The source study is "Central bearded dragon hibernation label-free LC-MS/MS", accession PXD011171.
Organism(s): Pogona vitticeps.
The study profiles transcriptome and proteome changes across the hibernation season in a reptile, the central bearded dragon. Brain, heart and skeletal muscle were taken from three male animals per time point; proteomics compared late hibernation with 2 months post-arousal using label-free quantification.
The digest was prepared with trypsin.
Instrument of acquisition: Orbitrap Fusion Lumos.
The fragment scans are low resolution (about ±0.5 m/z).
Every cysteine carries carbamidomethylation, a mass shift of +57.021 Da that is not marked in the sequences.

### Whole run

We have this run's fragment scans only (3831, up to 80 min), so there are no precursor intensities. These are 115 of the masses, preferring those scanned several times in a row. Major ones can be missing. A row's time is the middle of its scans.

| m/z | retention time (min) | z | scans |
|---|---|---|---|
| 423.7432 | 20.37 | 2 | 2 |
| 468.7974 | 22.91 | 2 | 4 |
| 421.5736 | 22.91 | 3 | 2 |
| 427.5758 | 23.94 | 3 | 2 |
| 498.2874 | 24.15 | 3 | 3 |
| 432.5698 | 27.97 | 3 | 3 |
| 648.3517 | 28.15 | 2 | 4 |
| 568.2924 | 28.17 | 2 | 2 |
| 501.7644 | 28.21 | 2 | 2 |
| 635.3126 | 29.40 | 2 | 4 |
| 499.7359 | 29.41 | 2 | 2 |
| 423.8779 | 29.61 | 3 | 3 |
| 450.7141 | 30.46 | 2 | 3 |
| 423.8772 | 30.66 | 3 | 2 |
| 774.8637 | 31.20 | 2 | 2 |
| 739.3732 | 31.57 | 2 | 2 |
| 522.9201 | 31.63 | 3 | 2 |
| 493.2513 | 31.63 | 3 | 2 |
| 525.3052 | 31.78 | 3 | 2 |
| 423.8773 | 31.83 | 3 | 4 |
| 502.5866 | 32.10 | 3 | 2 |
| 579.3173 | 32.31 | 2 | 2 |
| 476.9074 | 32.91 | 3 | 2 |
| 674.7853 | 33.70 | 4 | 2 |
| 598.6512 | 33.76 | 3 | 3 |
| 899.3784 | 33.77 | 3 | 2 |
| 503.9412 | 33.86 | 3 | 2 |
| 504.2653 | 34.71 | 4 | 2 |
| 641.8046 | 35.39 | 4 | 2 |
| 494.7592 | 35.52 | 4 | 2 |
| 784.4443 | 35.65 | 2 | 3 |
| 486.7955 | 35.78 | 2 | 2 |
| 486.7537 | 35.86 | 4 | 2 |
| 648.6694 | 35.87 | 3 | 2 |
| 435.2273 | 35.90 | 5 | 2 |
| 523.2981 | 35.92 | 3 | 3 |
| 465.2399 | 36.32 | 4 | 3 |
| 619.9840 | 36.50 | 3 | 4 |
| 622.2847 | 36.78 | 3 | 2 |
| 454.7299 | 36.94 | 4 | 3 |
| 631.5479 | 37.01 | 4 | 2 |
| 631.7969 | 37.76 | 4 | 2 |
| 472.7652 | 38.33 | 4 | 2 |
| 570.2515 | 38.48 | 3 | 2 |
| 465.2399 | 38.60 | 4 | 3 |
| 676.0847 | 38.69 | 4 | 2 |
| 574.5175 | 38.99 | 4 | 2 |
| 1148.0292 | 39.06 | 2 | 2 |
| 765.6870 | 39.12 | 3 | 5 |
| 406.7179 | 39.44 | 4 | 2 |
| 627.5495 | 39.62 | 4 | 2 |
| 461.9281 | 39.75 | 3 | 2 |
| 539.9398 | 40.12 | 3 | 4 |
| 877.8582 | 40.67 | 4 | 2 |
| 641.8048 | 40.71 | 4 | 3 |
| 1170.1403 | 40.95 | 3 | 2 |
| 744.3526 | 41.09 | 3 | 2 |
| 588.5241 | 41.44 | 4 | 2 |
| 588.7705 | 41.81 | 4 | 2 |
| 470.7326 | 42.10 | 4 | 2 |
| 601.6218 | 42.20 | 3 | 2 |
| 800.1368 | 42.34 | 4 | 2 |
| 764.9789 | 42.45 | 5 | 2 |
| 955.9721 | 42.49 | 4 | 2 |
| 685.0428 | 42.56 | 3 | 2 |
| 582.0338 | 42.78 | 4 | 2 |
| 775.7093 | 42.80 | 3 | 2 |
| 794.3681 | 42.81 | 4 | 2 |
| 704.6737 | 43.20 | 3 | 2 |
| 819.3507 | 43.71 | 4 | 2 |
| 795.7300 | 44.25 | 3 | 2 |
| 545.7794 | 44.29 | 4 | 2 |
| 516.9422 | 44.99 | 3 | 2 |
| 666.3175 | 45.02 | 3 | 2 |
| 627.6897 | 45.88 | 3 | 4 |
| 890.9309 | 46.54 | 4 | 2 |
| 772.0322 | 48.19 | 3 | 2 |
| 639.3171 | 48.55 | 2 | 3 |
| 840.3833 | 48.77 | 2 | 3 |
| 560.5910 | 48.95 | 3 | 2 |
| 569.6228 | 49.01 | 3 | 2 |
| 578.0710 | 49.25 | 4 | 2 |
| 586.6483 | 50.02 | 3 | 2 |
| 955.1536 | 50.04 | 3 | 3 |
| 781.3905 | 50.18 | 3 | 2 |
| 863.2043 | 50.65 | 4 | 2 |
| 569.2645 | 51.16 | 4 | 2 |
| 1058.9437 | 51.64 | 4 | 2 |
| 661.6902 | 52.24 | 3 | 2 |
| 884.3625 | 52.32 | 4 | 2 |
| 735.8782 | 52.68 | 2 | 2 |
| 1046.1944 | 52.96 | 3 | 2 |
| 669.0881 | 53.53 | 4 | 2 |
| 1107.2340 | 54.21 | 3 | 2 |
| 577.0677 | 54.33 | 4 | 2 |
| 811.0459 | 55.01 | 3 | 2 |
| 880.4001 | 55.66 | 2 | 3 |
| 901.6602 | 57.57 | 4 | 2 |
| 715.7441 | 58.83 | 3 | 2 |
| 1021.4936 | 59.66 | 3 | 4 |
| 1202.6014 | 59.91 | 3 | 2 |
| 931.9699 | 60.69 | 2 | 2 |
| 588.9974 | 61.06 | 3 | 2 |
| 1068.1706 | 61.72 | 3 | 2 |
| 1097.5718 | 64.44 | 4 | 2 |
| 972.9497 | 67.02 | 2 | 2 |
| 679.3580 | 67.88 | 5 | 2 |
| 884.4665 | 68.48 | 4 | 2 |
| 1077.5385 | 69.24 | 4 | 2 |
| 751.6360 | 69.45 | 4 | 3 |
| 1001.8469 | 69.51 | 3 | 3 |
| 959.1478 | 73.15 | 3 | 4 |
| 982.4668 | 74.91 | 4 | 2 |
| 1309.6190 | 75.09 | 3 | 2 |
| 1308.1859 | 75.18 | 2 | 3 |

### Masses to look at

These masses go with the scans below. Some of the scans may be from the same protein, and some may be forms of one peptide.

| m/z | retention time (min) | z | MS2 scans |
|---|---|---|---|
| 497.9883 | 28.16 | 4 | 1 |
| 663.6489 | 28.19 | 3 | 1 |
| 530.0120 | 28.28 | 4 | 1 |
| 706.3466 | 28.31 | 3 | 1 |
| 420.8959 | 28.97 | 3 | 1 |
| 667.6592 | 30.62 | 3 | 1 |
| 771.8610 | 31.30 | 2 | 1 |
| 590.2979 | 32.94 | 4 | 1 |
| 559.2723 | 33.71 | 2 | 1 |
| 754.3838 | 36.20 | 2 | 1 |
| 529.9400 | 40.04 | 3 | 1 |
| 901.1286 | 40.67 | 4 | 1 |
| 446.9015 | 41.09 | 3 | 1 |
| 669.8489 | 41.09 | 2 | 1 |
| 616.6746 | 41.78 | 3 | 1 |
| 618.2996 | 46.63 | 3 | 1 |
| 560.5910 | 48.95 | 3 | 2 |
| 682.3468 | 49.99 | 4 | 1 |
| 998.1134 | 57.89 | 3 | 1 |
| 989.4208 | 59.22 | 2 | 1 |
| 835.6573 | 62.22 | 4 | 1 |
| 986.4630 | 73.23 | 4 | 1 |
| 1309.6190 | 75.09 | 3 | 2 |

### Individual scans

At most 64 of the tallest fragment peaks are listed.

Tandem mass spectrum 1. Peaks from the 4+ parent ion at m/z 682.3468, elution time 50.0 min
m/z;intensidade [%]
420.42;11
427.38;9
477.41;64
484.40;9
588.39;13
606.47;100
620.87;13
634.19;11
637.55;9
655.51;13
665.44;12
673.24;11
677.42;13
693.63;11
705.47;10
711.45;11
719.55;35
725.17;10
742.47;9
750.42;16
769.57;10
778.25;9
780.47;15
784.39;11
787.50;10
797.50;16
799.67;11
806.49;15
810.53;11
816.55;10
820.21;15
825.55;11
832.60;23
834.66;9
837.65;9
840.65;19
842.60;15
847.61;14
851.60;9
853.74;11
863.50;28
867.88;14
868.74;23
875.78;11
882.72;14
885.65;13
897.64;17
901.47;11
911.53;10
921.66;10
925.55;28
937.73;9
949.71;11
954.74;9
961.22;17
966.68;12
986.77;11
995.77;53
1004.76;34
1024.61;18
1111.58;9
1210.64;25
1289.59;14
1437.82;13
Leading candidate: AKLEGPEAEVSVKVPEAEGSIEGGGMR (uncertain); or AKIEGPEAEVSVKVPEAEGSIEGGGMR (uncertain)
Mass alone cannot separate the I and L versions.
Protein: Protein AHNAK2 isoform X1 (AHNAK2, A0ABM5FBR1)
Annotated peaks, taking the likeliest candidate: y6 606.47, y5 477.41, b20-H2O 2+ 995.77, y7 or b14 2+ 719.55, b20 2+ 1004.76, y9 863.50, b9 925.55, b12 1210.64, b16 2+ 832.60, b10 1024.61, b19 2+ 961.22, y8 806.49, y13 1289.59, y6-H2O 588.39, b14 1437.82, y4 420.42, y18 2+ 901.47, b11 1111.58

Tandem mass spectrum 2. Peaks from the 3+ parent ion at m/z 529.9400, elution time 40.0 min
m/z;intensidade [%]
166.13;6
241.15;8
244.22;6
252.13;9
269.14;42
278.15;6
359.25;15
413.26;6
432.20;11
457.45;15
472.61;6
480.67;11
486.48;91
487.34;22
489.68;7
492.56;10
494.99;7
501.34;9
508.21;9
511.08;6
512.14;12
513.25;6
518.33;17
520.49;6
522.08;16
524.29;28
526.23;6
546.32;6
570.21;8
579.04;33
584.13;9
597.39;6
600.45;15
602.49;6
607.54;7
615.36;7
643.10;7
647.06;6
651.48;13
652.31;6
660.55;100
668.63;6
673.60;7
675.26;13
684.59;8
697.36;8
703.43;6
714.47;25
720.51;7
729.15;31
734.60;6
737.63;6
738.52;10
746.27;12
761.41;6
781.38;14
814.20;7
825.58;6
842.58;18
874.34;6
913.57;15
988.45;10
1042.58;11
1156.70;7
Leading candidate: MHYNEAQNIKLAR (secure)
Protein: Protein phosphatase inhibitor 2 isoform X1 (PPP1R2, A0ABM5G4E9)
Annotated peaks: y11 2+ 660.55, y12 3+ 486.48, b2 269.14, y10 2+ 579.04, y12 2+ 729.15, precursor-H2O 3+ 524.29, y6 714.47, y4 487.34, y7 842.58, y9 2+ 522.08, y3 359.25, y8 913.57, y5 600.45, y8 2+ 457.45, b5 675.26, y11-H2O 2+ 651.48, b6 746.27, b3 432.20, y9 1042.58, b8 988.45, b2-NH3 252.13, a2 241.15, y10 1156.70, b10 2+ 615.36, y4 2+ 244.22, b7 874.34, b4 546.32

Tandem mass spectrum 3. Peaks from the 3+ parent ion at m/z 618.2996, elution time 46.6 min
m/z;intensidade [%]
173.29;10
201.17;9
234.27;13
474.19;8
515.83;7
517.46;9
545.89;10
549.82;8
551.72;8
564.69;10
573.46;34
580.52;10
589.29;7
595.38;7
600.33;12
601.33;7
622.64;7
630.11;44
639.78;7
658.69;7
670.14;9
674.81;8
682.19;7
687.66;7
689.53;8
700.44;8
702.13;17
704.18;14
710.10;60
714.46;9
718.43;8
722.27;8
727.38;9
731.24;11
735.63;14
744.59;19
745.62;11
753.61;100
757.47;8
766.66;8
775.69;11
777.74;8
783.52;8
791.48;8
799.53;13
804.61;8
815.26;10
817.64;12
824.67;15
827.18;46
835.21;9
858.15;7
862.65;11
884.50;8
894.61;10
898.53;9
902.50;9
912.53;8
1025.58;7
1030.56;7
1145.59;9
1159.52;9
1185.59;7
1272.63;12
Leading candidate: EAFSCIDQNRDGIISK (secure)
Protein: Myosin regulatory light chain 2, atrial isoform (MYL7, A0A6J0UJ33)
Annotated peaks: y13 2+ 753.61, y12 2+ 710.10, y14 2+ 827.18, y11 2+ 630.11, y10 2+ 573.46, y2 234.27, y15 2+ 862.65, y8 902.50, y5 517.46, y10 1145.59, b2 201.17, y14 3+ 551.72, y9 2+ 515.83, b5 595.38, y9 1030.56

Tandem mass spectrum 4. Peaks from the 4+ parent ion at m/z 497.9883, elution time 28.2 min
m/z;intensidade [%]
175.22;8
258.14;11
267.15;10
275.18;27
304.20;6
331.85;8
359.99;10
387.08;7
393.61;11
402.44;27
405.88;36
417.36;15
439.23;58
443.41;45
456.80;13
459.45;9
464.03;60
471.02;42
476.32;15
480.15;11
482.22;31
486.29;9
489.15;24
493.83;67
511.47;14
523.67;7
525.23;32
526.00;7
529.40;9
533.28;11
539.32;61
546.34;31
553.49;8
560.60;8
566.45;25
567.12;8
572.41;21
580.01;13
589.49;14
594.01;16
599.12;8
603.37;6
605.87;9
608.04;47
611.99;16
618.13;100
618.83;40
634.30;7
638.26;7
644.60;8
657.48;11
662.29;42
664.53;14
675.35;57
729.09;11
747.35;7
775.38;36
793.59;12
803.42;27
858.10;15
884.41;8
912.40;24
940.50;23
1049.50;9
Leading candidate: HHEEEIHHHKEEIER (secure)
Protein: ATPase inhibitor, mitochondrial (ATP5IF1, A0A6J0V3U2)
Annotated peaks: y14 3+ 618.13, precursor-H2O 4+ 493.83, y8 2+ 539.32, b10 3+ 439.23, y5 675.35, y9 2+ 608.04, y10 3+ 443.41, y7 2+ 471.02, b5 662.29, b6 775.38, y9 3+ 405.88, b8 2+ 525.23, b11 3+ 482.22, y4 546.34, y6 2+ 402.44, y6 803.42, b2 275.18, b7 912.40, y7 940.50, y13 3+ 572.41, b9 2+ 594.01, y13 2+ 858.10, y3 417.36, y10 2+ 664.53, b7 2+ 456.80, y12 2+ 793.59, y11 2+ 729.09, b4 533.28, b4 2+ 267.15, y8 3+ 359.99, b8 1049.50, y11 3+ 486.29, y12 3+ or y4-NH3 529.40, b14 3+ 605.87, y1 175.22, b5 2+ 331.85, a6 747.35, a5 634.30, y2 304.20

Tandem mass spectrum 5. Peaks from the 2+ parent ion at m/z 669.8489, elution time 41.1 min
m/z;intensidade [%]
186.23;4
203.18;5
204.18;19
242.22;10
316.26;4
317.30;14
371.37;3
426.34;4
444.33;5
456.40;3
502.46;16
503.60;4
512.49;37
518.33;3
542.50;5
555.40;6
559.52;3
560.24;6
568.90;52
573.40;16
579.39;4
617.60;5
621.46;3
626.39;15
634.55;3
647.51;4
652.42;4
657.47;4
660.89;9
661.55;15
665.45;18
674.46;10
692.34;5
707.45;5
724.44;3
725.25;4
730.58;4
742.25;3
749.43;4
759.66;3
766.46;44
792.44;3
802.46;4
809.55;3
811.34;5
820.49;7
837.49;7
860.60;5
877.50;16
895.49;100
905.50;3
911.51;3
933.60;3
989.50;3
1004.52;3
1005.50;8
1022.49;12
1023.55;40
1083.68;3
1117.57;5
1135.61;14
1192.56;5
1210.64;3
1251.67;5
Leading candidate: SDLKETYGQLGK (secure)
Protein: Myosin regulatory light chain 2, atrial isoform (MYL7, A0A6J0UJ33)
Annotated peaks: y8 895.49, y10 2+ 568.90, y7 766.46, y9 1023.55, y9 2+ 512.49, y2 204.18, y6 665.45, y5 502.46, b5 573.40, b8-NH3 or y8-H2O 877.50, y11 2+ 626.39, b10 1135.61, y3 317.30, b9 1022.49, b6 674.46, precursor-H2O 2+ 660.89, b9-NH3 1005.50, b7-NH3 820.49, b7 837.49, b5-H2O 555.40, b11 1192.56, b2 203.18, b10-H2O 1117.57, y11 1251.67, b4 444.33, y2-H2O 186.23, b4-H2O 426.34, b3 316.26, y5 isotope 503.60, y7-NH3 749.43, b9-H2O 1004.52

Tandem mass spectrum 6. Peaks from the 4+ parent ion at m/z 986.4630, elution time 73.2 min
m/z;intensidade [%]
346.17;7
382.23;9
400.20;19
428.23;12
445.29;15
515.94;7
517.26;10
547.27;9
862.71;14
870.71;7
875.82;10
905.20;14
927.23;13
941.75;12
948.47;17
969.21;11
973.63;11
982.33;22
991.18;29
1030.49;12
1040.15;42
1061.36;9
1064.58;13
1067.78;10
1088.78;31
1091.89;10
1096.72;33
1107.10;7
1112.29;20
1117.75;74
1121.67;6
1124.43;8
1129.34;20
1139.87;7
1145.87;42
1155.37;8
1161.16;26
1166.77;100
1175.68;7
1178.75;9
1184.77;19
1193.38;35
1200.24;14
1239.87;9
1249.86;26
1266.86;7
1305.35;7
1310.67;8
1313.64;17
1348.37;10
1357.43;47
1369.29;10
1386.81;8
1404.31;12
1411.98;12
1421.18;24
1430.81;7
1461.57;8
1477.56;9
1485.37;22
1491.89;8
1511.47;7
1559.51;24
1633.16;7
Relative to scan 3, this peptide measures about 2089.95 Da heavier. Shared peaks include scan 3's y5, y9, y9 2+ and y15 2+.
Leading candidate: GSSNVFSM(ox)FEQSQIQEFKEAFSCIDQNRDGIISK (secure)
Protein: Myosin regulatory light chain 2, atrial isoform (MYL7, A0A6J0UJ33)
Annotated peaks: y23 2+ 1357.43, y26 3+ 1040.15, b20 2+ or y10 1145.87, y20 2+ 1193.38, y27 3+ 1088.78, y17 2+ 991.18, y21 2+ 1249.86, y26 2+ 1559.51, y24 2+ 1421.18, y19 2+ 1129.34, y22 2+ 1313.64, b5 445.29, y15 2+ 862.71, y30 3+ 1200.24, y23 3+ 905.20, y18 2+ 1064.58, y16 2+ 927.23, b5-NH3 428.23, y9 1030.49, y23-H2O 2+ 1348.37, y5 517.26, y27 2+ 1633.16, b4 346.17, y9 2+ 515.94

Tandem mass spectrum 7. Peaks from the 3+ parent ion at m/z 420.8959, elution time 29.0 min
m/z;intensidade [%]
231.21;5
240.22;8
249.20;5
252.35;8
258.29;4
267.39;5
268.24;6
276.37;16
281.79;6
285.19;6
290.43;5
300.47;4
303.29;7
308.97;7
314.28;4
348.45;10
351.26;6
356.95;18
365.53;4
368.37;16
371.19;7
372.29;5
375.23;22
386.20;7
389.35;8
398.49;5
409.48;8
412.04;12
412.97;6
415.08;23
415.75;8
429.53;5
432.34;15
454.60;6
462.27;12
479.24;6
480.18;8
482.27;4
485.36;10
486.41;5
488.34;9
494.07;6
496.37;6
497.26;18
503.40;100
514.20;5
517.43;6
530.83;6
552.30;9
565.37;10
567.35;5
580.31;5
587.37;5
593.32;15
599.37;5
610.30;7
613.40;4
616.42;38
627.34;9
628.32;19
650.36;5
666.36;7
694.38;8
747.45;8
Leading candidate: QKEQMIAERK (secure)
Protein: NADH dehydrogenase [ubiquinone] 1 beta subcomplex subunit 10 (NDUFB10, A0ABM5F100)
Annotated peaks: y4 503.40, y5 616.42, b4-NH3 497.26, y3 432.34, y4-H2O 485.36, b5-H2O 627.34, y6 747.45, b2-NH3 240.22, y4 2+ 252.35, y2 303.29, b3 386.20, b4 514.20

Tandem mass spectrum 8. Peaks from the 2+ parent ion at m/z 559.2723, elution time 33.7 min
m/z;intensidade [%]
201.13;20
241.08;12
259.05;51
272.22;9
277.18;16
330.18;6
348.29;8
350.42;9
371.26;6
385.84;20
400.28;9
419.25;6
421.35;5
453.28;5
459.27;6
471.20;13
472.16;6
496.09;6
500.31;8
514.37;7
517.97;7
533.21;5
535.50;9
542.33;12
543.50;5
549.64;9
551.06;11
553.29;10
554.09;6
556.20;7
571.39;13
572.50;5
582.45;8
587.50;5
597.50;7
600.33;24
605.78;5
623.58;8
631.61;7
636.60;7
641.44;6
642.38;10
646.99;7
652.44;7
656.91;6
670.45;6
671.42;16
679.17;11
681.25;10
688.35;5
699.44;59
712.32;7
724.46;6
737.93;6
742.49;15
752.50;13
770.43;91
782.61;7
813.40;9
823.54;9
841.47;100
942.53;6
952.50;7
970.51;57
Leading candidate: KAAEAEVAAEE (secure)
Protein: NADH dehydrogenase [ubiquinone] 1 beta subcomplex subunit 10 (NDUFB10, A0ABM5F100)
Annotated peaks: b9 841.47, b8 770.43, b7 699.44, b10 970.51, b6 600.33, b8 2+ 385.84, a7 671.42, y2 277.18, b8-H2O 752.50, b5 471.20, b9-H2O 823.54, b4 400.28, b7 2+ 350.42, y5-H2O 500.31, y3 348.29, b10-H2O 952.50, y3-H2O 330.18, a10 942.53, y4 419.25, b5-H2O 453.28

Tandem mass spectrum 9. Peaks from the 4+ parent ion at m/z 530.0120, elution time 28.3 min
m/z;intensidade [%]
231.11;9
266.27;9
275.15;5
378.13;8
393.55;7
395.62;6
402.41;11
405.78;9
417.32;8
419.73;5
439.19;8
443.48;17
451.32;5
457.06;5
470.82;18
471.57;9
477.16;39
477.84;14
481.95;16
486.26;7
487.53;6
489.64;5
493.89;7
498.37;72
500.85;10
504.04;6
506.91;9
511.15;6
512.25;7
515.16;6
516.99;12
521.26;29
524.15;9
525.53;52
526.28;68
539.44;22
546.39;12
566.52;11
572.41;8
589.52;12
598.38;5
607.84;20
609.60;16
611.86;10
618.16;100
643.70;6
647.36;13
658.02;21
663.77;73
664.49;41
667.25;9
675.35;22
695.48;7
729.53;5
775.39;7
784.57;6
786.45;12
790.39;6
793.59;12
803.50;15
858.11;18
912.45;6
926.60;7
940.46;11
Compared with scan 4, the neutral mass is about 128.09 Da heavier. Recurring here: scan 4's y7 2+, y8 2+, y9 2+, y9 3+, y10 2+, y12 2+, y13 2+ and y14 3+. Shifted by that mass, divided by the ion's charge: scan 4's b5 to 790.39 (b6 here), b8 2+ to 589.52 (b9 2+ here), b9 2+ to 658.02 (b10 2+ here), b10 3+ to 481.95 (b11 3+ here).
Leading candidate: KHHEEEIHHHKEEIER (secure)
Protein: ATPase inhibitor, mitochondrial (ATP5IF1, A0A6J0V3U2)
Annotated peaks: y14 3+ 618.16, y15 3+ 663.77, precursor-H2O 4+ 525.53, y10 2+ 664.49, y8 2+ 539.44, y5 675.35, b10 2+ 658.02, y9 2+ 607.84, y7 2+ 470.82, y13 2+ 858.11, y10 3+ or b7-H2O 2+ 443.48, b11 3+ 481.95, y6 803.50, b9 2+ 589.52, y12 2+ 793.59, y4 546.39, b12 2+ or y6-NH3 786.45, y7 940.46, y6 2+ 402.41, y9 3+ 405.78, b2 266.27, b10 3+ 439.19, y3 417.32, y14 2+ 926.60, b6 790.39

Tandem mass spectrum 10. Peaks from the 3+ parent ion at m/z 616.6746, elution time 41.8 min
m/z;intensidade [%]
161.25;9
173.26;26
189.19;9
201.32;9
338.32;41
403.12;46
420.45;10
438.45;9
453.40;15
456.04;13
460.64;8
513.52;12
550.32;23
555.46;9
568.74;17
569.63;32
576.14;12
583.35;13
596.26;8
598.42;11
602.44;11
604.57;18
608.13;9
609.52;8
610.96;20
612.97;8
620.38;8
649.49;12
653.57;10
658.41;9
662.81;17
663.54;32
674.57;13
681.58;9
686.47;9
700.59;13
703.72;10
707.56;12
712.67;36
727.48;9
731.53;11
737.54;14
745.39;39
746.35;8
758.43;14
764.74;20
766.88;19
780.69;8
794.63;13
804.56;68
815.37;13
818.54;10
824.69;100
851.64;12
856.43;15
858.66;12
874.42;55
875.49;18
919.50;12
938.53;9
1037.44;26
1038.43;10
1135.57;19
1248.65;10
Leading candidate: TVDGKVISETSESRVLK (secure)
Protein: Keratin, type I cytoskeletal 18 (KRT18, A0A6J0SL64) (or a close relative)
Annotated peaks: y15 2+ 824.69, y16 2+ 874.42, b14 2+ 745.39, a2 173.26, b11-H2O 2+ or y15 3+ 550.32, precursor-H2O 3+ 610.96, y10 1135.57, y14 2+ 766.88, y10 2+ 568.74, b6-NH3 or y16 3+ 583.35, y12 2+ 674.57, b16 2+ 851.64, y8 919.50, y6 731.53, y5 602.44, y7 818.54, y11 1248.65, b2 201.32, b13-H2O 2+ 658.41, y8 2+ 460.64

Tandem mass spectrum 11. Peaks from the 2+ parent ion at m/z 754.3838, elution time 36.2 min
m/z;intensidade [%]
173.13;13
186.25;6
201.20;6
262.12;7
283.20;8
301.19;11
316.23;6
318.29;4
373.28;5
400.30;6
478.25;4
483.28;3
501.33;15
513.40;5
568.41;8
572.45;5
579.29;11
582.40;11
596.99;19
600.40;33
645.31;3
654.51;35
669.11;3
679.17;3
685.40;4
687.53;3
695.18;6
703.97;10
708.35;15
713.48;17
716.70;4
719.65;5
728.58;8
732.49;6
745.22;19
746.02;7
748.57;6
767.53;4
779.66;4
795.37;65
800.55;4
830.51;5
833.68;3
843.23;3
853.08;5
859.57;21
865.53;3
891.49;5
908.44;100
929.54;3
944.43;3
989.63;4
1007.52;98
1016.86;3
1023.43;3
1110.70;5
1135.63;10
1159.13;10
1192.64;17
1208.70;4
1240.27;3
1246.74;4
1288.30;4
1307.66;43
Compared with scan 10, the neutral mass is about 340.25 Da lighter. The peaks in common include that scan's b2. Moved by the same mass: that scan's y5 to 262.12 (y2 here), y7 to 478.25 (y4 here), y8 to 579.29 (y5 here), y10 to 795.37 (y7 here), y11 to 908.44 (y8 here).
Leading candidate: TVDGKVISETSESR (secure)
Protein: Keratin, type I cytoskeletal 18 (KRT18, A0A6J0SL64) (or a close relative)
Annotated peaks: y8 908.44, y9 1007.52, y7 795.37, y12 1307.66, y12 2+ 654.51, b6 600.40, y11 2+ 596.99, precursor-H2O 2+ 745.22, b7 713.48, y11 1192.64, y6 708.35, b5 501.33, a2 173.13, y5 579.29, b6-H2O 582.40, y10 1135.63, y13 2+ 703.97, y10 2+ 568.41, y2 262.12, b3 316.23, b2 201.20, a6 572.45, y8-NH3 891.49, a7 685.40, b12 1246.74, b8 800.55, y4 478.25, b9 929.54, b5-H2O 483.28

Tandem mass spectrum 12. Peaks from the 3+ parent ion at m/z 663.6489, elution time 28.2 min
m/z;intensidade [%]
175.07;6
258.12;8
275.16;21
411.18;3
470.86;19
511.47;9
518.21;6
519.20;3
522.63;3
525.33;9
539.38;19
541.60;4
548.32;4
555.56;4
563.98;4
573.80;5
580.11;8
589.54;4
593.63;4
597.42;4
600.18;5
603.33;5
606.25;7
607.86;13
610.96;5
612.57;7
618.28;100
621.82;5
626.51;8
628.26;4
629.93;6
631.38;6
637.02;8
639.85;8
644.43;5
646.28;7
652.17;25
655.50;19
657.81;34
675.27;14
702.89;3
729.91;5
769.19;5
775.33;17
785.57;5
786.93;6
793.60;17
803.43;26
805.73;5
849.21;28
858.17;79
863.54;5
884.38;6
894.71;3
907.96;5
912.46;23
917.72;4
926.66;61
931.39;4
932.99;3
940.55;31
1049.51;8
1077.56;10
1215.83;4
Same neutral mass as scan 4, at another charge and at about the same time. The peaks in common include that scan's y6, y7, y7 2+, y8 2+, y9 2+, y12 2+, y13 2+ and y14 3+.
Leading candidate: HHEEEIHHHKEEIER (secure)
Protein: ATPase inhibitor, mitochondrial (ATP5IF1, A0A6J0V3U2)
Annotated peaks: y14 3+ 618.28, y13 2+ 858.17, y14 2+ 926.66, y7 940.55, y6 803.43, b7 912.46, b2 275.16, y8 2+ 539.38, y7 2+ 470.86, y10-H2O 2+ 655.50, b6 775.33, y12 2+ 793.60, y5 675.27, y9 2+ 607.86, y8 1077.56, b8 2+ 525.33, b8 1049.51, y1 175.07, b12 2+ 786.93, b14 2+ 907.96

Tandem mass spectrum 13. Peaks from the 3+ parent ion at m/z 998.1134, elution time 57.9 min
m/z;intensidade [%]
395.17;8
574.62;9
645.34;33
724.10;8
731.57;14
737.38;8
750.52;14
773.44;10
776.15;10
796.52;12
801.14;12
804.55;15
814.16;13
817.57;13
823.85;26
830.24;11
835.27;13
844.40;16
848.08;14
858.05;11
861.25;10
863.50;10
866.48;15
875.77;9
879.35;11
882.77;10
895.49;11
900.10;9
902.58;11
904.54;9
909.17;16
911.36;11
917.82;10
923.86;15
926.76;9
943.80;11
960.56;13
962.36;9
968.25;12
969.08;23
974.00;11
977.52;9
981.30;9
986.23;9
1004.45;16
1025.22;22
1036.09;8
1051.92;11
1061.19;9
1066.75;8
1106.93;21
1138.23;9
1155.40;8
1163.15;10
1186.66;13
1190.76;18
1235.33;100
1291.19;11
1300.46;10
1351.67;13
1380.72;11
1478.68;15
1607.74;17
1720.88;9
Leading candidate: AYCEPCYINTLEQCSVCAKPIMER (secure)
Protein: Lipoma-preferred partner isoform X1 (LPP, A0ABM5G4A4)
Annotated peaks: y20 2+ 1235.33, y5 645.34, y17 2+ 1025.22, y13 1607.74, y7 844.40, y8 1004.45, y12 1478.68, y13 2+ 804.55, y19 2+ 1186.66, y15 2+ 911.36, y6 773.44, y14 3+ 574.62, y14 1720.88, b3 395.17

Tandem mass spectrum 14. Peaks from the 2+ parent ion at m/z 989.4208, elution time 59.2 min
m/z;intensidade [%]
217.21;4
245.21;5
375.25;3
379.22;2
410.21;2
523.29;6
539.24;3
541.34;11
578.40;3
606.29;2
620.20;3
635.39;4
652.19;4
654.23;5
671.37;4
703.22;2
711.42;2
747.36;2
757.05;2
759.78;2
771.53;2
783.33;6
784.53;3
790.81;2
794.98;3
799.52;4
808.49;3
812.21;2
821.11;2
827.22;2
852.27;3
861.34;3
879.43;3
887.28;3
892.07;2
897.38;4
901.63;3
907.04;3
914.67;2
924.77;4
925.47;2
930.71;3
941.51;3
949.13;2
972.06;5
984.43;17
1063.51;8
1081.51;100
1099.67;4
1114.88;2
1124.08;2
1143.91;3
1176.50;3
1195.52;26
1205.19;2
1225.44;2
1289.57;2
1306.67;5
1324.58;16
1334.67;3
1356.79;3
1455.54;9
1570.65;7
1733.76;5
Leading candidate: MLYDMENPPSEEYFGR (secure)
Protein: Lipoma-preferred partner isoform X1 (LPP, A0ABM5G4A4)
Annotated peaks: y9 1081.51, y10 1195.52, y8 984.43, y11 1324.58, y9 2+ 541.34, y12 1455.54, y9-H2O or a9 1063.51, y13 1570.65, b4 523.29, b2 245.21, y14 1733.76, b5 654.23, y11-H2O 1306.67, a2 217.21, b7 897.38, y5 671.37, y7 887.28, b7-H2O 879.43, b11-H2O 1289.57, y3 379.22

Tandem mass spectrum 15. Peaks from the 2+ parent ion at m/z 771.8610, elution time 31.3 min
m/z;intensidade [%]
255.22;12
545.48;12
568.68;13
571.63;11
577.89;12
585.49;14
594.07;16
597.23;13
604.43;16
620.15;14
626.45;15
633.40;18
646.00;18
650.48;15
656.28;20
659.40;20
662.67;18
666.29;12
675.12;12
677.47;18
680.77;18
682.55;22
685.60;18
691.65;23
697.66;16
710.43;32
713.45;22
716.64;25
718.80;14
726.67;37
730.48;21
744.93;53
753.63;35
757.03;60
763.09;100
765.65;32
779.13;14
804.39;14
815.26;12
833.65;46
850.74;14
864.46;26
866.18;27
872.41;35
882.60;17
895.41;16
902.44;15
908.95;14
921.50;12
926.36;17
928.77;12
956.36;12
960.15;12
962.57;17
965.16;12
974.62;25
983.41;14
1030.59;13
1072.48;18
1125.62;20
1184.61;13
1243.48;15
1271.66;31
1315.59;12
Leading candidate: SSSRYESSVNSSPR (secure)
Protein: Actin-binding LIM protein 1 isoform X21 (ABLIM1, A0ABM5G1U4)
Annotated peaks: precursor-H2O 2+ 763.09, y8 833.65, b6 710.43, b12 1271.66, y6 659.40, y10 1125.62, y9 962.57, b9 983.41, b11 1184.61, y2-NH3 255.22

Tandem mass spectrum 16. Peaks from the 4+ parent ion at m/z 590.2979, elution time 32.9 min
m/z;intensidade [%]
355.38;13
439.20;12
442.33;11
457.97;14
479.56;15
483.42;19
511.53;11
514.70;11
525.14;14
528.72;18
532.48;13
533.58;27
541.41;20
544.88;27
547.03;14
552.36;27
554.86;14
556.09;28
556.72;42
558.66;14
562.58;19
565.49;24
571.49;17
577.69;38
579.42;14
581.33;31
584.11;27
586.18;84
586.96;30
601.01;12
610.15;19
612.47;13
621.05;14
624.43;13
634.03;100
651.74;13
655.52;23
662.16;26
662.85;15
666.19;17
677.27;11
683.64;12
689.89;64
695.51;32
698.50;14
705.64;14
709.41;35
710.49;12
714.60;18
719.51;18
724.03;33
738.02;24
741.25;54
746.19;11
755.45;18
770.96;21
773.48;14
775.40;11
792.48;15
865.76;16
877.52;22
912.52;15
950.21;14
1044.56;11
Against scan 12, the neutral mass is about 369.24 Da heavier. Shared peaks include that scan's b6 and b7. Shifted by that mass, divided by the ion's charge: that scan's y5 to 1044.56 (y8 here), y7 2+ to 655.52 (y10 2+ here), y8 2+ to 724.03 (y11 2+ here), y9 2+ to 792.48 (y12 2+ here), y14 3+ to 741.25 (y17 3+ here).
Leading candidate: HHEEEIHHHKEEIERLQK (secure)
Protein: ATPase inhibitor, mitochondrial (ATP5IF1, A0A6J0V3U2)
Annotated peaks: precursor-H2O 4+ 586.18, y17 3+ 741.25, y11 2+ 724.03, y16 3+ or b16 3+ 695.51, b5 662.16, y10 2+ 655.52, y12 2+ 792.48, b7 912.52, b12 3+ or b8 2+ 525.14, y8 1044.56, b6 775.40

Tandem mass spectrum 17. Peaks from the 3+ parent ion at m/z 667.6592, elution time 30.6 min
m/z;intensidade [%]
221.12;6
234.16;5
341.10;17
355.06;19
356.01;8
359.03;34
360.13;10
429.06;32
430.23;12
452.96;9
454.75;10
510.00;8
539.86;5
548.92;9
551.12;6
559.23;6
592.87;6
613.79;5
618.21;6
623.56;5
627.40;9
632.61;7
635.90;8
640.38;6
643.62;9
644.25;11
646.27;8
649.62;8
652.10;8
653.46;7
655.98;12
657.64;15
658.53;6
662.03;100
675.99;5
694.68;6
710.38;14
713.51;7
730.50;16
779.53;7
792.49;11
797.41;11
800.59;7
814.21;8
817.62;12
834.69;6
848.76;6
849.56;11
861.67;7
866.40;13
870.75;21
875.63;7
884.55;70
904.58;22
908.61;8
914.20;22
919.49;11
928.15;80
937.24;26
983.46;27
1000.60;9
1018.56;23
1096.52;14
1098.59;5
Leading candidate: SSSRYESSVNSSPRATASK (secure)
Protein: Actin-binding LIM protein 1 isoform X21 (ABLIM1, A0ABM5G1U4)
Annotated peaks: precursor-H2O 3+ 662.03, b18 2+ 928.15, b17 2+ 884.55, b9 983.46, y10 1018.56, y9 904.58, y17 2+ 914.20, y16 2+ 870.75, y7 730.50, b6 710.38, b8-H2O 866.40, y8 817.62, y15 2+ 792.49, b7 797.41, y10-H2O 1000.60, b12-H2O 2+ 627.40, y9 2+ 452.96, y10 2+ 510.00, y7-NH3 713.51, y8-NH3 800.59, b11 2+ 592.87, b13-H2O 2+ 675.99

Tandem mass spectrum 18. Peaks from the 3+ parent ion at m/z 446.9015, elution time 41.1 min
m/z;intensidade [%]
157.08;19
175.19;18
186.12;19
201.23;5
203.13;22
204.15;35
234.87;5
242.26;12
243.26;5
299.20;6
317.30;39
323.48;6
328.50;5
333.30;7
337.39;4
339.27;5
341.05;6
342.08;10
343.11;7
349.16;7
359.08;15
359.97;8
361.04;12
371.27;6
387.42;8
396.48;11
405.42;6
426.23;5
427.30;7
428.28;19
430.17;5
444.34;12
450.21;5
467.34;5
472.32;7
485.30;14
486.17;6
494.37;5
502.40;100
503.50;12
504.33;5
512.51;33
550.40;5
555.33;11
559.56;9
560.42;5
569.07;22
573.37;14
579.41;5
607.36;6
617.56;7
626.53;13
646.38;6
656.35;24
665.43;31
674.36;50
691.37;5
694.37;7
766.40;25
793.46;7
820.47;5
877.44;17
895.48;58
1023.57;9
Same neutral mass as scan 5, at another charge and at about the same time. Recurring here: that scan's y5, y6, y7, y8, y9, y9 2+, y10 2+ and y11 2+.
Leading candidate: SDLKETYGQLGK (secure)
Protein: Myosin regulatory light chain 2, atrial isoform (MYL7, A0A6J0UJ33)
Annotated peaks: y5 502.40, y8 895.48, b6 674.36, y3 317.30, y2 204.15, y9 2+ 512.51, y6 665.43, y7 766.40, b6-H2O 656.35, y10 2+ 569.07, b2 203.13, y2-H2O or b2-NH3 186.12, y4-NH3 428.28, a2 175.19, b8-NH3 or y8-H2O 877.44, b5 573.37, y5-NH3 485.30, y11 2+ 626.53, b4 444.34, y5 isotope 503.50, b5-H2O 555.33, y9 3+ 342.08, y9 1023.57, b10-H2O 2+ 559.56, y6 2+ 333.30, y5-NH3 isotope 486.17, b7-NH3 820.47, b4-H2O 426.23

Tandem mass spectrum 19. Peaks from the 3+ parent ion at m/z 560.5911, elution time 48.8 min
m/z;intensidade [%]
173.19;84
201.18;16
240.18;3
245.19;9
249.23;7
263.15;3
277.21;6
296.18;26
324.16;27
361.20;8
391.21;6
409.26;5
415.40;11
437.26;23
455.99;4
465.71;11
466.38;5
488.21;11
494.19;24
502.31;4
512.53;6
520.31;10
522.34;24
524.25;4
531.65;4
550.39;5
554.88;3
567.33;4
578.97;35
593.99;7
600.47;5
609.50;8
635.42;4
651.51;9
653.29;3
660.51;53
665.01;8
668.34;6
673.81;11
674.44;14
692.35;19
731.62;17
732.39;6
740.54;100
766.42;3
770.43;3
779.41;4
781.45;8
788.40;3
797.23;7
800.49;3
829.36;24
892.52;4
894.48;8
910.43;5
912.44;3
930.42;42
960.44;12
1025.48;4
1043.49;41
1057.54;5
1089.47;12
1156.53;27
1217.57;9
Leading candidate: SLCYIITHGDEKED (secure)
Protein: Myosin regulatory light chain 2, atrial isoform (MYL7, A0A6J0UJ33)
Annotated peaks: y12 2+ 740.54, a2 173.19, y11 2+ 660.51, y8 930.42, y9 1043.49, y10 2+ 578.97, y10 1156.53, y7 829.36, y9 2+ 522.34, y12 3+ 494.19, y6 692.35, b2 201.18, y8 2+ 465.71, y7 2+ 415.40, y4 520.31, y2-H2O 245.19, y11-H2O 2+ 651.51, b3 361.20, y3 391.21, y9-H2O 1025.48, y4-H2O 502.31, b4 524.25, y5 635.42, y8-H2O 912.44, y2 263.15

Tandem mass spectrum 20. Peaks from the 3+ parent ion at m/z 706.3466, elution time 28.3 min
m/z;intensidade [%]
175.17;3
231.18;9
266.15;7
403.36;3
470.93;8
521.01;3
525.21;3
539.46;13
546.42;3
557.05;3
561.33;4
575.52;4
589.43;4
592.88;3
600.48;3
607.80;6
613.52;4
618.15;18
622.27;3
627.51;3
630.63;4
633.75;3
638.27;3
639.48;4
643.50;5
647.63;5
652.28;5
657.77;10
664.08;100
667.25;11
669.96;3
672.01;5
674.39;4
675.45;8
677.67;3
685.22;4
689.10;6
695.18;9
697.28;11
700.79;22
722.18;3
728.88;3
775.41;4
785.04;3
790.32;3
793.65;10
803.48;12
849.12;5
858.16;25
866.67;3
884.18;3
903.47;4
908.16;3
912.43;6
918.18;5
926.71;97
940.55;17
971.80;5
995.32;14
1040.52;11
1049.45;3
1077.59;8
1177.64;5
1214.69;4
The same neutral mass as scan 9, at another charge and at about the same time. The peaks in common include that scan's y6, y7, y8 2+, y9 2+, y12 2+, y13 2+, y14 2+ and y14 3+.
Leading candidate: KHHEEEIHHHKEEIER (secure)
Protein: ATPase inhibitor, mitochondrial (ATP5IF1, A0A6J0V3U2)
Annotated peaks: y15 3+ or y10 2+ 664.08, y14 2+ 926.71, y13 2+ 858.16, precursor-H2O 3+ 700.79, y14 3+ 618.15, y7 940.55, y15 2+ 995.32, y8 2+ 539.46, y6 803.48, b8 1040.52, b10 2+ 657.77, y12 2+ 793.65, y5 675.45, y8 1077.59, b2 266.15, y9 2+ 607.80, b9 1177.64, b9 2+ 589.43, b7 903.47, y9 1214.69, b6 790.32, y4 546.42, y11 2+ 728.88, b8 2+ 521.01, y1 175.17, b3 403.36

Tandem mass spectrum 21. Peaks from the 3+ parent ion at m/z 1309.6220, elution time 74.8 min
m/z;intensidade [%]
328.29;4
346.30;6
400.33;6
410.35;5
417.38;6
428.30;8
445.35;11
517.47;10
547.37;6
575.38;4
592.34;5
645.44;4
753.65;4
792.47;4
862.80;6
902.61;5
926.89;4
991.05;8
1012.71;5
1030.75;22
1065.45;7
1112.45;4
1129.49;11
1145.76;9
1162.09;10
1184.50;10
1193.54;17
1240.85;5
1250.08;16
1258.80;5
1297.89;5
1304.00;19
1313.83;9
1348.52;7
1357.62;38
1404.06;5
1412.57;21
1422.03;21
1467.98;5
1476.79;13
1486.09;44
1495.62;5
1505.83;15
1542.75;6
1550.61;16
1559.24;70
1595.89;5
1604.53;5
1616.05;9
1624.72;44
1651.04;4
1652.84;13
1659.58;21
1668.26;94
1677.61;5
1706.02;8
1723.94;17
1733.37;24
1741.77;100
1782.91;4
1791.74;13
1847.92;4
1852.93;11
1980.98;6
Compared with scan 6, this peptide measures about 15.98 Da lighter. The peaks in common include that scan's y5, y9, y15 2+, y20 2+, y21 2+, y22 2+, y23 2+ and y26 2+. Shifted by that mass, divided by the ion's charge: that scan's y27 2+ to 1624.72.
Leading candidate: GSSNVFSMFEQSQIQEFKEAFSCIDQNRDGIISK (secure)
Protein: Myosin regulatory light chain 2, atrial isoform (MYL7, A0A6J0UJ33)
Annotated peaks: y29 2+ 1741.77, y28 2+ 1668.26, y26 2+ 1559.24, y27 2+ 1624.72, y25 2+ 1486.09, y23 2+ 1357.62, y9 1030.75, b13-NH3 or y24-H2O 2+ 1412.57, y28-H2O 2+ 1659.58, precursor-H2O 3+ 1304.00, y20 2+ 1193.54, y15 1723.94, y21 2+ 1250.08, y26-H2O 2+ 1550.61, y13 1505.83, y30 2+ 1791.74, y25-H2O 2+ 1476.79, y14 1652.84, y19 2+ or b20-H2O 2+ 1129.49, b5 445.35, y16 1852.93, y20-H2O 2+ or y20-NH3 2+ 1184.50, y5 517.47, y27-H2O 2+ 1616.05, y22 2+ 1313.83, y10 1145.76, b5-NH3 428.30, b29 2+ or y15-H2O 1706.02, a5 417.38, y17 1980.98, y15 2+ 862.80, b4 346.30, b14 1542.75, b6 592.34, y8 902.61, y11 1258.80, y9-H2O 1012.71, b8-H2O 792.47, b4-H2O 328.29, y13 2+ 753.65, b6-NH3 575.38

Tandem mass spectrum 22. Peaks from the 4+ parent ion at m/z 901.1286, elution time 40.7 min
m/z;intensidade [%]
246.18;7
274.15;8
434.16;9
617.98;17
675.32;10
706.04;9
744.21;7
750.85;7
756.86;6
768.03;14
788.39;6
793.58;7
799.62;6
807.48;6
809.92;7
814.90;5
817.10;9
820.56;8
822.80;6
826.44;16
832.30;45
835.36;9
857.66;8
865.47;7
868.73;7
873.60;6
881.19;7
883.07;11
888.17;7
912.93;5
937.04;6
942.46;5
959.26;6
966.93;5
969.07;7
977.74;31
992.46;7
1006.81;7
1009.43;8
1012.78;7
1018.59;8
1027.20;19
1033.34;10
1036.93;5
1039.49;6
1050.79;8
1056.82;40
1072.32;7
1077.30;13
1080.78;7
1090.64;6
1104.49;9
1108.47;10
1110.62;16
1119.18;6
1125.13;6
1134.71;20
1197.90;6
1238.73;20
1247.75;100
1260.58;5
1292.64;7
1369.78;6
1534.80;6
Leading candidate: CICPSSCSGVPENTVCGSDGKDYRSECHLNR (probable)
Protein: Agrin (AGRN, A0A6J0SNG6)
Annotated peaks: y21 2+ 1247.75, y21 3+ 832.30, y28 3+ 1056.82, y16 2+ 977.74, y19 2+ 1134.71, y21-H2O 2+ 1238.73, y17 2+ 1027.20, y9 2+ 617.98, y29 3+ 1110.62, y21-H2O 3+ or y21-NH3 3+ 826.44, y12 2+ 768.03, y18 2+ 1077.30, y10 2+ 675.32, b10 1108.47, b3 434.16, y29-H2O 3+ or y29-NH3 3+ 1104.49, b2 274.15, b9 1009.43, a2 246.18, y19 3+ 756.86, y12 1534.80

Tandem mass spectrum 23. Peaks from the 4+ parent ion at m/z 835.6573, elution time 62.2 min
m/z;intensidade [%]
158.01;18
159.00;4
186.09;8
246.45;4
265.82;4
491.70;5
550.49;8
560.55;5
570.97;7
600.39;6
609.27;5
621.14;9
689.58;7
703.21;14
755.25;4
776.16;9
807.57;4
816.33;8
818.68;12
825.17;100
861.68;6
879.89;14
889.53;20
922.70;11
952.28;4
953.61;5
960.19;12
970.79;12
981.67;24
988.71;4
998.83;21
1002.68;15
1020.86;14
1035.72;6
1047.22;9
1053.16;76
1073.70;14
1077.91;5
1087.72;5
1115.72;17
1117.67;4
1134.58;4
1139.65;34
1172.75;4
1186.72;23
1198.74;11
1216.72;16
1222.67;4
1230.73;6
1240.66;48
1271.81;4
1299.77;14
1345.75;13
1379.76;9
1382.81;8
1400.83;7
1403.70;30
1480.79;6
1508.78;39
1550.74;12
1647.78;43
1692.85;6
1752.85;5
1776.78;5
Leading candidate: AIYDIERPDLITYEPFYTSAYEEKQER (secure)
Protein: Actin-binding LIM protein 1 isoform X21 (ABLIM1, A0ABM5G1U4)
Annotated peaks: y10 1240.66, y13 1647.78, y9 1139.65, y11 1403.70, y7 981.67, b10 1186.72, b9 1073.70, y16 2+ 1020.86, b11 1299.77, y6 818.68, y12 1550.74, b16-H2O 2+ or y23 3+ 960.19, y15 2+ 970.79, y10 2+ 621.14, y12 2+ 776.16, y22 2+ or b12-H2O 1382.81, b12 1400.83, y5 689.58, b14 1692.85, b7 861.68, y4 560.55, y17 2+ 1077.91, y14 1776.78, y10-H2O 1222.67, a11 1271.81

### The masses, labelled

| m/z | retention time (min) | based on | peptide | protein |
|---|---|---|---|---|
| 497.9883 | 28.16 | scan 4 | HHEEEIHHHKEEIER | ATP5IF1 |
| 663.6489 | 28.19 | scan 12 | HHEEEIHHHKEEIER | ATP5IF1 |
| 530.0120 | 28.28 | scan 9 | KHHEEEIHHHKEEIER | ATP5IF1 |
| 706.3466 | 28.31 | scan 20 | KHHEEEIHHHKEEIER | ATP5IF1 |
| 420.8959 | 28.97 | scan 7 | QKEQMIAERK | NDUFB10 |
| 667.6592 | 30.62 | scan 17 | SSSRYESSVNSSPRATASK | ABLIM1 |
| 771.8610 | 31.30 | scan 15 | SSSRYESSVNSSPR | ABLIM1 |
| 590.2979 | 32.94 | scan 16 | HHEEEIHHHKEEIERLQK | ATP5IF1 |
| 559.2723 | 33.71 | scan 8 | KAAEAEVAAEE | NDUFB10 |
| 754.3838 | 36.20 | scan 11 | TVDGKVISETSESR | KRT18 (or a close relative) |
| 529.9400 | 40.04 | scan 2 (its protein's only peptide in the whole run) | MHYNEAQNIKLAR | PPP1R2 (rests on one peptide) |
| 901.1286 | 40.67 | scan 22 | CICPSSCSGVPENTVCGSDGKDYRSECHLNR | AGRN |
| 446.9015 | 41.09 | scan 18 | SDLKETYGQLGK | MYL7 |
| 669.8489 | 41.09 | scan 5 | SDLKETYGQLGK | MYL7 |
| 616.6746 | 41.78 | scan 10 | TVDGKVISETSESRVLK | KRT18 (or a close relative) |
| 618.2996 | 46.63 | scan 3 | EAFSCIDQNRDGIISK | MYL7 |
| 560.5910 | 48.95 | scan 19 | SLCYIITHGDEKED | MYL7 |
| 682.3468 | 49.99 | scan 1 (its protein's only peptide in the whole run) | AKLEGPEAEVSVKVPEAEGSIEGGGMR (I or L uncertain) | AHNAK2 (rests on one peptide) |
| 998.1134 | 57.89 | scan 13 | AYCEPCYINTLEQCSVCAKPIMER | LPP |
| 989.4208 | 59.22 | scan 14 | MLYDMENPPSEEYFGR | LPP |
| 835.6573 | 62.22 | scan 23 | AIYDIERPDLITYEPFYTSAYEEKQER | ABLIM1 |
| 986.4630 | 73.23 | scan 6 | GSSNVFSM(ox)FEQSQIQEFKEAFSCIDQNRDGIISK | MYL7 |
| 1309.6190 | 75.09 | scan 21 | GSSNVFSMFEQSQIQEFKEAFSCIDQNRDGIISK | MYL7 |

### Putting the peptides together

- Scans 3, 5, 6, 18, 19 and 21: 4 peptides of Myosin regulatory light chain 2, atrial isoform (MYL7, A0A6J0UJ33). These scans cover residues 18-63 and 159-172 of its 172 residues.
- Scans 4, 9, 12, 16 and 20: 3 peptides of ATPase inhibitor, mitochondrial (ATP5IF1, A0A6J0V3U2). These scans cover residues 72-90 of its 106 residues.
- Scans 7 and 8: 2 peptides of NADH dehydrogenase [ubiquinone] 1 beta subcomplex subunit 10 (NDUFB10, A0ABM5F100). These scans cover residues 156-165 and 168-178 of its 178 residues.
- Scans 10 and 11: 2 peptides of Keratin, type I cytoskeletal 18 (KRT18, A0A6J0SL64). These scans cover residues 420-436 of its 437 residues.
- Scans 13 and 14: 2 peptides of Lipoma-preferred partner isoform X1 (LPP, A0ABM5G4A4). These scans cover residues 392-407 and 455-478 of its 604 residues.
- Scans 15, 17 and 23: 3 peptides of Actin-binding LIM protein 1 isoform X21 (ABLIM1, A0ABM5G1U4). These scans cover residues 415-441 and 650-668 of its 794 residues.